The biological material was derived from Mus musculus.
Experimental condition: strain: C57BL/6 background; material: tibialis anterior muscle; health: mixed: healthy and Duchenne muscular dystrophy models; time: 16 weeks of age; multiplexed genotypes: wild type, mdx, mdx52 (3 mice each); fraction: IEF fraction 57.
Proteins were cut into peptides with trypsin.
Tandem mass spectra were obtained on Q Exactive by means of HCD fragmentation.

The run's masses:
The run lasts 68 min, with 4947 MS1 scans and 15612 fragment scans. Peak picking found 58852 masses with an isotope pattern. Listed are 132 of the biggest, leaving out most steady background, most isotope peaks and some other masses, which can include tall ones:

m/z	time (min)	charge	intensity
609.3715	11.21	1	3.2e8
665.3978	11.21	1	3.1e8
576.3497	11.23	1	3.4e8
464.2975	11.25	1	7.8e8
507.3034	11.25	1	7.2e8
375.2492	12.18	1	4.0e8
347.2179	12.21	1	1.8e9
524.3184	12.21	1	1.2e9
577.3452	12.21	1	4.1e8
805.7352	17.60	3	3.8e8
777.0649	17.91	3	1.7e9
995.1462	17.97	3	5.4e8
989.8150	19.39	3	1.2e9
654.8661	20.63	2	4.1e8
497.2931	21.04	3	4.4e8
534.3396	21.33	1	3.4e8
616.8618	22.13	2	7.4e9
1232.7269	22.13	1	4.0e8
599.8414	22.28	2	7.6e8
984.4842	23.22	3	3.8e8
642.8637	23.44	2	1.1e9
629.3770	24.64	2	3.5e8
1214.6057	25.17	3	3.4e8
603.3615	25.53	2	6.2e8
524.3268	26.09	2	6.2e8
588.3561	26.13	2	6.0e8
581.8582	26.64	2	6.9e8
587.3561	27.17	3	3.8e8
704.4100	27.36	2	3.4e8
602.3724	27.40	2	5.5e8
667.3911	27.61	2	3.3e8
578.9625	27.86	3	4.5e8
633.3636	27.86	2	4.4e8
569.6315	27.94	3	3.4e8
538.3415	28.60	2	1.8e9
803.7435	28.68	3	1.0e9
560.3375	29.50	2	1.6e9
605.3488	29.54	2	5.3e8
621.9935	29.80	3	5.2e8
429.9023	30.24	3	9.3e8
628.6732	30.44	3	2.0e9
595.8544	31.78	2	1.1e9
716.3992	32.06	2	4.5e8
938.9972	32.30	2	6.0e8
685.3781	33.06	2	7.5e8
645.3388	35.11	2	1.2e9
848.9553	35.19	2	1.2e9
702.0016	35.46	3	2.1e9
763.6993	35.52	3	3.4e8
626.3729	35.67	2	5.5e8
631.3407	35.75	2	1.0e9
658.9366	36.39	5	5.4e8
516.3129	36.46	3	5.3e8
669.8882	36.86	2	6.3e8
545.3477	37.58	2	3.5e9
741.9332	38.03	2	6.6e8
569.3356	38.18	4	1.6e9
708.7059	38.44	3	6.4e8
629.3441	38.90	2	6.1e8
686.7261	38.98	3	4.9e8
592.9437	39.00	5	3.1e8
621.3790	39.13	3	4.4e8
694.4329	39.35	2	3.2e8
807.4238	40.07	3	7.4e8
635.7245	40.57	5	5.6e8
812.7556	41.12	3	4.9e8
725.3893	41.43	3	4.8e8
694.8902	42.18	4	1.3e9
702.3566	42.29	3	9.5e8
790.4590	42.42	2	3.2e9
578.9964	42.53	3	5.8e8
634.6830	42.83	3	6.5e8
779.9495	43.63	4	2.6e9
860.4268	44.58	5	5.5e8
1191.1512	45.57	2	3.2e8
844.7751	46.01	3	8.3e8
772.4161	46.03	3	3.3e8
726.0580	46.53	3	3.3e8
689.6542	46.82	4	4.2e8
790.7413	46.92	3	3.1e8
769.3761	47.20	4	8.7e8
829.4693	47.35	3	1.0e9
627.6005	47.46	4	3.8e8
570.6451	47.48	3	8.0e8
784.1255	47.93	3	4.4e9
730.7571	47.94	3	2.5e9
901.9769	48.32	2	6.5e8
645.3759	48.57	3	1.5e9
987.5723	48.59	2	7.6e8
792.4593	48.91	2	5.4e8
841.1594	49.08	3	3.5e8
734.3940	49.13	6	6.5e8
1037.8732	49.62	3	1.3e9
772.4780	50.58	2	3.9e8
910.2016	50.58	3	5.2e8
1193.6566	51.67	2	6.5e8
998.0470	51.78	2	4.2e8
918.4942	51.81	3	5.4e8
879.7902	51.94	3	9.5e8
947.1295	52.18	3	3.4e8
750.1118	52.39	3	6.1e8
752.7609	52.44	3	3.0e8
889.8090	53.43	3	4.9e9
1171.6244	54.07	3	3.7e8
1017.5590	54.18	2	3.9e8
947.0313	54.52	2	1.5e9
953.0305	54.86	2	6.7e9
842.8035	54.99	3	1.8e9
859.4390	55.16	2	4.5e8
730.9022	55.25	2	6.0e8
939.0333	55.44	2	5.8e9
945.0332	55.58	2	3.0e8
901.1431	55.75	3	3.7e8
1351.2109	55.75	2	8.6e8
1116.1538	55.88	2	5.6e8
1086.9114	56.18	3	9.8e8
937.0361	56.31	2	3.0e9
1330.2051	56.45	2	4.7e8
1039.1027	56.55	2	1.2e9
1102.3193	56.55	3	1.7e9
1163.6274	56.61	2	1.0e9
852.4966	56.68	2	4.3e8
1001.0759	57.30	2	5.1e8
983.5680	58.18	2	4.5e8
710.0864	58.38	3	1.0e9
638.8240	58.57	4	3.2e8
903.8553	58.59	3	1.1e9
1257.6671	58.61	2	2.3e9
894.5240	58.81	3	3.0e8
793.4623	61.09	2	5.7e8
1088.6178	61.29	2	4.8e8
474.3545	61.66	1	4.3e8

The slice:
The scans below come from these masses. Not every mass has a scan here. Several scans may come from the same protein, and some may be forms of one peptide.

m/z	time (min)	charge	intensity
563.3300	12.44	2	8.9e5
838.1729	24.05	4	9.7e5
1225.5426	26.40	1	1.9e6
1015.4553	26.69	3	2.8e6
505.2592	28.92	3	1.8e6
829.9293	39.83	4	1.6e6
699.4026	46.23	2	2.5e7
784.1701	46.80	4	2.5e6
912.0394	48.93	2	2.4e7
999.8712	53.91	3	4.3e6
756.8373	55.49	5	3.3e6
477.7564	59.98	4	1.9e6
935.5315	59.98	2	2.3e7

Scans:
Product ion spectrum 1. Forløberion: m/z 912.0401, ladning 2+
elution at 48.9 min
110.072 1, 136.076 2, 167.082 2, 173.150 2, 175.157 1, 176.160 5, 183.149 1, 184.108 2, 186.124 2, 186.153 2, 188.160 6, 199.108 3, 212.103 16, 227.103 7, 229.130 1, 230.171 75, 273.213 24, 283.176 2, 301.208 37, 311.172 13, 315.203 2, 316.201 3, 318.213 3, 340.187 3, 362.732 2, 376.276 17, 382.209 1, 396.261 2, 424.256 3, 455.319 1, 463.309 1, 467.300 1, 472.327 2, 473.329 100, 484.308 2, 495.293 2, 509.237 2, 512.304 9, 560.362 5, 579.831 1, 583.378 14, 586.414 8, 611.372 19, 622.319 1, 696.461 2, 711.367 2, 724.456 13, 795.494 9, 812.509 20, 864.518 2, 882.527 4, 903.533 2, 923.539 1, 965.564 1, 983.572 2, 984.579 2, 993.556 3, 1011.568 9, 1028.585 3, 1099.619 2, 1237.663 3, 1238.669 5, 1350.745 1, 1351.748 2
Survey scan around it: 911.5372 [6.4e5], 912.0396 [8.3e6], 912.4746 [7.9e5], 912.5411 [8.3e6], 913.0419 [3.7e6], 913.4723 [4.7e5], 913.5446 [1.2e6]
Call: (tmt)-APNVLASEPEIPK(tmt), 99%
What each peak is:
473.329 → y2
230.171 → cleaved tag
301.208 → b1
273.213 → a1
812.509 → y5
611.372 → b4
376.276 → y1
212.103 → internal-PN
583.378 → a4
311.172 → internal-PNV
724.456 → b5
512.304 → b3
1011.568 → b8
795.494 → b6
586.414 → y3
227.103 → internal-EP
1238.669 → b10 isotope
882.527 → b7
1237.663 → b10
993.556 → b8-H2O
424.256 → internal-PNVL
199.108 → internal-EP-CO
340.187 → internal-PEI
1028.585 → y7
495.293 → internal-PNVLA
984.579 → a8 isotope
983.572 → a8
864.518 → b7-H2O
484.308 → a3
1099.619 → y8
696.461 → a5
903.533 → prec-NH3++
1351.748 → b11 isotope
184.108 → internal-PN-CO
455.319 → y2-H2O
1350.745 → b11
923.539 → y6-H2O

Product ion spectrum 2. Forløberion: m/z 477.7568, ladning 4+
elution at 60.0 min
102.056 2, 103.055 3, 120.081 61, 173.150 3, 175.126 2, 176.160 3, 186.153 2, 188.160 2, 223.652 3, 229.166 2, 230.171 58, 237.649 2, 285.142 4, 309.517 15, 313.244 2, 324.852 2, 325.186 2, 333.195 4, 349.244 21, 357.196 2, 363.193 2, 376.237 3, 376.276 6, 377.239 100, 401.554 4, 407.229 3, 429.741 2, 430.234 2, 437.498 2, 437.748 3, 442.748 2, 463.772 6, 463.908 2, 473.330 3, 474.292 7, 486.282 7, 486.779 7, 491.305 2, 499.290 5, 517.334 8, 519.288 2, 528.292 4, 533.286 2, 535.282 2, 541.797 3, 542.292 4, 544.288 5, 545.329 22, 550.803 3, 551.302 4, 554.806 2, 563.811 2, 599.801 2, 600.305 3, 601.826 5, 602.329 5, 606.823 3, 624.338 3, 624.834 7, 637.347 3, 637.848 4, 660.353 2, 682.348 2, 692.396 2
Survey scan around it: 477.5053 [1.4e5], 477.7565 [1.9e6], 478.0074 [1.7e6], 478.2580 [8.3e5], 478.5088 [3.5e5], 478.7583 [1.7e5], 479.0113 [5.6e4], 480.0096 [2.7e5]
Call: no confident match

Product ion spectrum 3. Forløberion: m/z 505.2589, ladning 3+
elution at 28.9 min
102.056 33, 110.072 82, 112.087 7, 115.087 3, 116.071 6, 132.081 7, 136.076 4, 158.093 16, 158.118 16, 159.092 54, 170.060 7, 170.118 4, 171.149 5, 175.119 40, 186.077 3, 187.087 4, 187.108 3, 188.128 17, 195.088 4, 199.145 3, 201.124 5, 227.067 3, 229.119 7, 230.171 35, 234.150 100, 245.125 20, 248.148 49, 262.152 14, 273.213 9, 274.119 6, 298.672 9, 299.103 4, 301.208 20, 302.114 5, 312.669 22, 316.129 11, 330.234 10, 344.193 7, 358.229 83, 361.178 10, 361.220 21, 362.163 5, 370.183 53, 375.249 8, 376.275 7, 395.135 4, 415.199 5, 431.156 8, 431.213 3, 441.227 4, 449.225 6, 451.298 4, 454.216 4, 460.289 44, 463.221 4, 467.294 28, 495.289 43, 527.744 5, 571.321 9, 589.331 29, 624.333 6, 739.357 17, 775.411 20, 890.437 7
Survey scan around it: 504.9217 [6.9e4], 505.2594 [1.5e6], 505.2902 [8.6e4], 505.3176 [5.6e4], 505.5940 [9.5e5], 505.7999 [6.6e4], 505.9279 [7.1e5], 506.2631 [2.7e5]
Call: (tmt)-AGHEDWEVVSR, 99%
What each peak is:
358.229 → b2
110.072 → imm H
159.092 → imm W
370.183 → b5++
248.148 → b3++
460.289 → y4
495.289 → b3
175.119 → y1
230.171 → cleaved tag
102.056 → imm E
589.331 → y5
467.294 → a3
312.669 → b4++
361.220 → y3
245.125 → y2-NH3
301.208 → b1
775.411 → y6
739.357 → b5
158.093 → y1-NH3
262.152 → y2
316.129 → internal-WE
361.178 → b5-H2O++
330.234 → a2
273.213 → a1
571.321 → y5-H2O
431.156 → internal-EDW
112.087 → imm R-NH3
229.119 → internal-EV
890.437 → y7
344.193 → y3-NH3
624.333 → b4
274.119 → internal-DW-CO
171.149 → internal-VV-CO
527.744 → b7++
415.199 → internal-WEV
302.114 → internal-DW
201.124 → internal-EV-CO
463.221 → b6++
195.088 → internal-GH
454.216 → b6-H2O++
199.145 → internal-VV
187.108 → internal-VS

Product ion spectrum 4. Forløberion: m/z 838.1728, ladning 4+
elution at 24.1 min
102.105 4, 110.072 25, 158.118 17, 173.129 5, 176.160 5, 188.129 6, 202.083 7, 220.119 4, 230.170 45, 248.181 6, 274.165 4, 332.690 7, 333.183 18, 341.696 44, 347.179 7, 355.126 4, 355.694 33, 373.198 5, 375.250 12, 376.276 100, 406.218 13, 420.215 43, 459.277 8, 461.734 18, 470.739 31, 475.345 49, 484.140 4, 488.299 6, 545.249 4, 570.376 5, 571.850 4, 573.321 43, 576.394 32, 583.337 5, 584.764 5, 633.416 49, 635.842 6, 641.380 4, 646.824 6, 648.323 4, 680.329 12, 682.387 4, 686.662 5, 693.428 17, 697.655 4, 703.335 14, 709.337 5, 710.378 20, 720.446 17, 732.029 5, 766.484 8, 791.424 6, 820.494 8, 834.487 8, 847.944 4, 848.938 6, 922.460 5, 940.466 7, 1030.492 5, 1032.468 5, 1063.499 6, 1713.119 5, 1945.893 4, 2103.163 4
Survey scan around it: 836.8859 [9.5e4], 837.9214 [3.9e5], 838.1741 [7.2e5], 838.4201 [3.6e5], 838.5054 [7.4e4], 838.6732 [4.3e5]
Call: (tmt)-TQNHETPGK(tmt)ENC(cam)N(deam)SSIEENSGTVK(tmt) with an M+1 precursor, 75%; alternatively (tmt)-TQNHETPGK(tmt)EN(deam)C(cam)NSSIEENSGTVK(tmt) with an M+1 precursor, 10%; alternatively something else, 15%
What each peak is (top candidate):
376.276 → y1
633.416 → y4
475.345 → y2
230.170 → cleaved tag
420.215 → b5++
573.321 → b3
355.694 → b4++
576.394 → y3
470.739 → b6++
110.072 → imm H
710.378 → b4
461.734 → b6-H2O++
720.446 → y5
459.277 → b2
834.487 → y6
940.466 → b6
202.083 → internal-NS
347.179 → b4-NH3++
1063.499 → b15-H2O++
922.460 → b6-H2O
641.380 → internal-PGK(tmt)E
847.944 → b11++
682.387 → a4

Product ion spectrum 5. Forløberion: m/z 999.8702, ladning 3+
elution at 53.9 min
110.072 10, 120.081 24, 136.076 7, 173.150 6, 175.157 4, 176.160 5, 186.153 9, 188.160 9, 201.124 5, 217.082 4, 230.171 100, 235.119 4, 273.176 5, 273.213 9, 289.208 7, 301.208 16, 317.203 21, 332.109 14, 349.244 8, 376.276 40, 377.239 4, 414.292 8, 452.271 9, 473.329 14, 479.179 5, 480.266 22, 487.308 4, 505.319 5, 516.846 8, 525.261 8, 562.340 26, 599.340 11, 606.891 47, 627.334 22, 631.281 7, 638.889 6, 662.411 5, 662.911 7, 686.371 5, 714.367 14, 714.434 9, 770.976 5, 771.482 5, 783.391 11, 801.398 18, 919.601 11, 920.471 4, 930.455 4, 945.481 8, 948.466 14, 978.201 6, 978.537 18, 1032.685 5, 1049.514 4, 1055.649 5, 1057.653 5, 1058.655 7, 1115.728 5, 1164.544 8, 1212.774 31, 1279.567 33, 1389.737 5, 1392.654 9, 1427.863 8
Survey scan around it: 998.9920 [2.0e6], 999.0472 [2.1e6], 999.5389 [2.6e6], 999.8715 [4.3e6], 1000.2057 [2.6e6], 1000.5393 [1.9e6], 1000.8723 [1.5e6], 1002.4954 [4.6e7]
Call: (tmt)-SYFSSFTDDIISQPM(ox)LK(tmt)GEK(tmt) with an M+1 precursor, 90%; alternatively (tmt)-SYFSSFTDDIISQP(ox)MLK(tmt)GEK(tmt) with an M+1 precursor, 10%
Too few site-determining ions to place the modification firmly.
What each peak is (top candidate):
230.171 → cleaved tag
606.891 → y7-CH4SO++
376.276 → y1
1279.567 → b9
1212.774 → y7-CH4SO
562.340 → y3
120.081 → imm F
627.334 → b3
480.266 → b2
317.203 → b1
801.398 → b5
978.537 → prec-CH4SO+++ isotope
948.466 → b6
332.109 → internal-TDD
714.367 → b4
919.601 → y4
783.391 → b5-H2O
599.340 → a3
452.271 → a2
1392.654 → b10
1164.544 → b8
1427.863 → y9-CH4SO
516.846 → y5++
136.076 → imm Y
289.208 → a1
978.201 → prec-CH4SO+++
638.889 → y7++
505.319 → y2
1032.685 → y5
1115.728 → y6-CH4SO
201.124 → internal-IS
479.179 → internal-FTDD
686.371 → a4
217.082 → internal-TD
920.471 → a6
1049.514 → b7
930.455 → b6-H2O
487.308 → y2-H2O

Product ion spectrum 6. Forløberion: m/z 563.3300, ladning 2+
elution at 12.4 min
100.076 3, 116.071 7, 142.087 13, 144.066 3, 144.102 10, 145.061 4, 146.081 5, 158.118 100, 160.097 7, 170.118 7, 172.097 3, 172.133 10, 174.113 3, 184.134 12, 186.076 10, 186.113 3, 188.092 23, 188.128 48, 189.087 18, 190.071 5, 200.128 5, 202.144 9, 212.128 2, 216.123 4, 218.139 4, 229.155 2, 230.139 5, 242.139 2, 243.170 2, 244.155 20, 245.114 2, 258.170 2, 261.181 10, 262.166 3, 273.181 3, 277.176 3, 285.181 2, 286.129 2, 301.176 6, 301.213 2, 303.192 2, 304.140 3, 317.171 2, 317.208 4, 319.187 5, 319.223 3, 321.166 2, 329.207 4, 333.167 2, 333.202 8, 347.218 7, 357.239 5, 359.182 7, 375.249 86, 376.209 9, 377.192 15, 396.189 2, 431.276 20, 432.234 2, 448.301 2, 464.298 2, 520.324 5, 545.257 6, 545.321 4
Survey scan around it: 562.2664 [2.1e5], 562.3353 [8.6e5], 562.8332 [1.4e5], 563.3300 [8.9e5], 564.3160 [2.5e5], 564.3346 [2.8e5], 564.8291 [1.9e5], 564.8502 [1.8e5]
Call: not identified

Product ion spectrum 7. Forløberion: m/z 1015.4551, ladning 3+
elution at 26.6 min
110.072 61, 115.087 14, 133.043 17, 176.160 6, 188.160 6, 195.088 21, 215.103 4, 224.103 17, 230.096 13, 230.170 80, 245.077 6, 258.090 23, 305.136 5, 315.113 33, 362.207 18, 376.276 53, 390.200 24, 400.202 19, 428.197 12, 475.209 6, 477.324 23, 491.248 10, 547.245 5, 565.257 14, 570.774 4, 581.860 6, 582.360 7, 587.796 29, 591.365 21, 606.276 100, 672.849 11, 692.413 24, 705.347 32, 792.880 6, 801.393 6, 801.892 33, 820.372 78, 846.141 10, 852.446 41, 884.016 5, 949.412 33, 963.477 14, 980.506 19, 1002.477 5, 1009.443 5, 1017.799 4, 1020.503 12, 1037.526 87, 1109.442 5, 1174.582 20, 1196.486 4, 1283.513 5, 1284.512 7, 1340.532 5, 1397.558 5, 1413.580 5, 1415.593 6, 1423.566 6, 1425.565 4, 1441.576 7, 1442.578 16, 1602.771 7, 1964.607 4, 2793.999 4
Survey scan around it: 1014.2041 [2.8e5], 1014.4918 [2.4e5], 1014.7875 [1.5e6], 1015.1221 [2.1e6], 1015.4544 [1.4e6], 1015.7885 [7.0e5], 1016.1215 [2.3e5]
Call: (tmt)-C(cam)TDVDEC(cam)SSGTPC(cam)GLHGQC(cam)TNTK(tmt) with an M+2 precursor, 99%
What each peak is:
606.276 → b3
1037.526 → y7
230.170 → cleaved tag
820.372 → b5
110.072 → imm H
376.276 → y1
852.446 → y5
949.412 → b6
315.113 → internal-PC(cam)G
801.892 → y12++ isotope
705.347 → b4
587.796 → y8++
692.413 → y4
390.200 → b1
477.324 → y2
258.090 → internal-PC(cam)
195.088 → internal-HG
591.365 → y3
1174.582 → y8
980.506 → y6
362.207 → a1
133.043 → imm C(cam)
1442.578 → b11 isotope
963.477 → y6-NH3
565.257 → internal-PC(cam)GLH
230.096 → internal-PC(cam)-CO
1020.503 → y7-NH3
428.197 → internal-PC(cam)GL
672.849 → y10++
491.248 → b2
1441.576 → b11
1284.512 → b9 isotope
792.880 → y12-NH3++
245.077 → internal-DE
1423.566 → b11-H2O
801.393 → y12++
1413.580 → a11
1109.442 → b7
1283.513 → b9
1340.532 → b10
1196.486 → b8
215.103 → internal-DV

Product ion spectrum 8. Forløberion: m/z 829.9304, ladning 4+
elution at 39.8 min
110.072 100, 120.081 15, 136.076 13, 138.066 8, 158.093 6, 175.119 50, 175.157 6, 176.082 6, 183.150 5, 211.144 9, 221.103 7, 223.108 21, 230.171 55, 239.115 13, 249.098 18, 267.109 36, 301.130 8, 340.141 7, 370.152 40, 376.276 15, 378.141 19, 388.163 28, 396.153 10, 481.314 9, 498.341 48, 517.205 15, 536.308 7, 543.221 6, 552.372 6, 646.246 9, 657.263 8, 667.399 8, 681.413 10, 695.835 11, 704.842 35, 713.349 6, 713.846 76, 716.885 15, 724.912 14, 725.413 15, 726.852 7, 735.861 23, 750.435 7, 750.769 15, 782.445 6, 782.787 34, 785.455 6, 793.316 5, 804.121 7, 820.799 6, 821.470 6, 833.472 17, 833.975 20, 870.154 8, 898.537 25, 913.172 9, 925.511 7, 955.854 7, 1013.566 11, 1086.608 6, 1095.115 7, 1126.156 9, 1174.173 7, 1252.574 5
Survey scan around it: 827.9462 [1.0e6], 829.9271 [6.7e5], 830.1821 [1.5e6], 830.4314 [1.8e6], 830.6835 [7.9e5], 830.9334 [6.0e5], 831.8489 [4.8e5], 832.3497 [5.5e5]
Call: SYHEEFNPPK(tmt)EPM(ox)K(tmt)DDITGEPLIR, 75%; alternatively something else, 25%
What each peak is:
110.072 → imm H
230.171 → cleaved tag
175.119 → y1
498.341 → y4
370.152 → b3-H2O
388.163 → b3
898.537 → y8
223.108 → a2
378.141 → internal-HEE-H2O
120.081 → imm F
517.205 → b4
136.076 → imm Y
1013.566 → y9
396.153 → internal-HEE
681.413 → internal-PPK(tmt)E
646.246 → b5
481.314 → y4-NH3
804.121 → y17+++
785.455 → y7
543.221 → internal-HEEF
158.093 → y1-NH3
552.372 → internal-PPK(tmt)
793.316 → b6

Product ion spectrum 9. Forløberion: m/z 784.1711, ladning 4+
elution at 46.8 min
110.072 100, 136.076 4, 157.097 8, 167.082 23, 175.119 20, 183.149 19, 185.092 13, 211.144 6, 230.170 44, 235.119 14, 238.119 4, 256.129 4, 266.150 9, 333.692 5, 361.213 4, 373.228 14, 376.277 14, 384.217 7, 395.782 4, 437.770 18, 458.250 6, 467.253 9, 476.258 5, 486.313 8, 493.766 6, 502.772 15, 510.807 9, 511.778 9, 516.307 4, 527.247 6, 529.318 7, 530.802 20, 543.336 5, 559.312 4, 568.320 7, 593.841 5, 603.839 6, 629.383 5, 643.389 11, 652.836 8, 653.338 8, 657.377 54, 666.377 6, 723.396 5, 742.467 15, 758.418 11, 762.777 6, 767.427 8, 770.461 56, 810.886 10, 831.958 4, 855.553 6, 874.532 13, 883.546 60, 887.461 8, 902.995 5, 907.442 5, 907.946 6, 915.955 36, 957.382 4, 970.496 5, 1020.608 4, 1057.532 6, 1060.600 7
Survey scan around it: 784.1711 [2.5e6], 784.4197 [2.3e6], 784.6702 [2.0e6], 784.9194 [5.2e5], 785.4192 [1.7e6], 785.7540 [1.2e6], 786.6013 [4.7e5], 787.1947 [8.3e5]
Call: (tmt)-E(me)IGNLLHPSVPISNDEDADNK(tmt)VER, 90%
What each peak is:
110.072 → imm H
883.546 → b6
770.461 → b5
657.377 → b4
230.170 → cleaved tag
915.955 → y14++
167.082 → internal-PS-H2O
175.119 → y1
530.802 → y7++
183.149 → internal-PI-CO
437.770 → y5++
742.467 → a5
235.119 → internal-HP
373.228 → b1
874.532 → y5
185.092 → internal-PS
810.886 → y12++
510.807 → b7++
653.338 → y9++ isotope
486.313 → b2
652.836 → y9++
157.097 → internal-PS-CO
1060.600 → y7
211.144 → internal-PI
907.946 → y14-NH3++ isotope
1057.532 → y17++
527.247 → internal-PISND
855.553 → a6
629.383 → a4
543.336 → b3
593.841 → b9-H2O++
907.442 → y14-NH3++
1020.608 → b7

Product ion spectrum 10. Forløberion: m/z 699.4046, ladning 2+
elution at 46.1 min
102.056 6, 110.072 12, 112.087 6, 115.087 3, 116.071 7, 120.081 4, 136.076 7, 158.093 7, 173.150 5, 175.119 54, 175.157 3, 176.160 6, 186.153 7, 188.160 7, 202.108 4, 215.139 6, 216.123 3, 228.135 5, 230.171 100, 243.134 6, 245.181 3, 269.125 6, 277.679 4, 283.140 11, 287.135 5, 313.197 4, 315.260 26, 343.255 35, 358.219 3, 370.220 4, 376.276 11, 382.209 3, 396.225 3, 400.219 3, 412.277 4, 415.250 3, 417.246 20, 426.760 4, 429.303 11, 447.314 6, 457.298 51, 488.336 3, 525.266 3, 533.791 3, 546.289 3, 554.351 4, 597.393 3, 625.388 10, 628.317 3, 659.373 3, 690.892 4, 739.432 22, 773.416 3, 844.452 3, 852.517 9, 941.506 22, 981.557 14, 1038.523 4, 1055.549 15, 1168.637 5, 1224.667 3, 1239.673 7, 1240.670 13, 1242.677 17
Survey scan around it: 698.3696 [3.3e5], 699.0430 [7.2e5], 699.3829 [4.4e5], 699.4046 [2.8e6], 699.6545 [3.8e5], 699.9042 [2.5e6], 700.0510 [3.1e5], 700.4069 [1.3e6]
Call: (tmt)-LNPANLELER, 99%
What each peak is:
230.171 → cleaved tag
175.119 → y1
457.298 → b2
343.255 → b1
315.260 → a1
739.432 → b5
941.506 → y8
417.246 → y3
1055.549 → y9
981.557 → b7
283.140 → internal-NPA
429.303 → a2
625.388 → b4
852.517 → b6
158.093 → y1-NH3
215.139 → internal-LE-CO
243.134 → internal-LE
102.056 → imm E
112.087 → imm R-NH3
228.135 → internal-NL
287.135 → y2-NH3
1038.523 → y9-NH3
690.892 → prec-NH3++
554.351 → b3
773.416 → y6
844.452 → y7
400.219 → y3-NH3
525.266 → internal-PANLE
396.225 → internal-PANL
546.289 → y4
597.393 → a4
659.373 → y5

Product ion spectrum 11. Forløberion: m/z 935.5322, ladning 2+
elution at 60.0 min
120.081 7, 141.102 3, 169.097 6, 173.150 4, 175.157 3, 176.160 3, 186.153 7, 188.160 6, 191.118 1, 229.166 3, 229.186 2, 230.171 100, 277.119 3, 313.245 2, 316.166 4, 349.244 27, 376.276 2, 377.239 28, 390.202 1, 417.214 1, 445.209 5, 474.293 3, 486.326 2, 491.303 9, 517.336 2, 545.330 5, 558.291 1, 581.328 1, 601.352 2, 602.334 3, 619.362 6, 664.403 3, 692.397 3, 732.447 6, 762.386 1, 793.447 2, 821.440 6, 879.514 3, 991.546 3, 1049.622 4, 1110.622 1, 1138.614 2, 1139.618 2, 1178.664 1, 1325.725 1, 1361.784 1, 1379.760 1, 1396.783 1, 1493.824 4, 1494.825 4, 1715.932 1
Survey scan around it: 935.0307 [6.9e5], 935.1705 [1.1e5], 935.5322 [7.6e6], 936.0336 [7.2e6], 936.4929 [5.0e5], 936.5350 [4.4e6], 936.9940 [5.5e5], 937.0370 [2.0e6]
Call: (tmt)-FPAFELGFLQK(tmt)D, 99%
What each peak is:
230.171 → cleaved tag
377.239 → b1
349.244 → a1
491.303 → y2
120.081 → imm F
169.097 → internal-PA
821.440 → b5
619.362 → y3
732.447 → y4
545.330 → b3
445.209 → internal-PAFE
1494.825 → y11 isotope
1049.622 → y7
1493.824 → y11
316.166 → internal-PAF
692.397 → b4
879.514 → y5
664.403 → a4
602.334 → y3-NH3
474.293 → b2
141.102 → internal-PA-CO
277.119 → internal-FE
991.546 → b7
517.336 → a3
601.352 → y3-H2O
793.447 → a5
1139.618 → b8 isotope
486.326 → internal-QK(tmt)
1138.614 → b8
1325.725 → y9
581.328 → y8-NH3++
1178.664 → y8
1110.622 → a8
1379.760 → b10
558.291 → internal-PAFEL
390.202 → internal-FEL

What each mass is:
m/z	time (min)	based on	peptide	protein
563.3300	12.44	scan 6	unassigned	-
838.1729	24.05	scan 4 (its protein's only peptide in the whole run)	(tmt)-TQNHETPGK(tmt)ENC(cam)N(deam)SSIEENSGTVK(tmt) with an M+1 precursor (uncertain)	Nes (rests on one peptide)
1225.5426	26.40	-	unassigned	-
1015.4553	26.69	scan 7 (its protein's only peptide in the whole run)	(tmt)-C(cam)TDVDEC(cam)SSGTPC(cam)GLHGQC(cam)TNTK(tmt) with an M+2 precursor	Ltbp4 (rests on one peptide)
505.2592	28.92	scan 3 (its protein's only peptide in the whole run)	(tmt)-AGHEDWEVVSR	Stbd1 (rests on one peptide)
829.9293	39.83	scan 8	SYHEEFNPPK(tmt)EPM(ox)K(tmt)DDITGEPLIR (uncertain)	Ak2, if the peptide is right
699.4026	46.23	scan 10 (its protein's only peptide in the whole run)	(tmt)-LNPANLELER	Myoc (rests on one peptide)
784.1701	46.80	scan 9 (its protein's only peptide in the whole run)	(tmt)-E(me)IGNLLHPSVPISNDEDADNK(tmt)VER	Sars1 (rests on one peptide)
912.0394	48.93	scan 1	(tmt)-APNVLASEPEIPK(tmt)	Ak2
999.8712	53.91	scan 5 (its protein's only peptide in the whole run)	(tmt)-SYFSSFTDDIISQPM(ox)LK(tmt)GEK(tmt) with an M+1 precursor (site uncertain)	Tomm70 (rests on one peptide)
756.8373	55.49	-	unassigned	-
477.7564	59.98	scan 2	unassigned	-
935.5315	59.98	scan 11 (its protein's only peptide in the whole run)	(tmt)-FPAFELGFLQK(tmt)D	Lancl2 (rests on one peptide)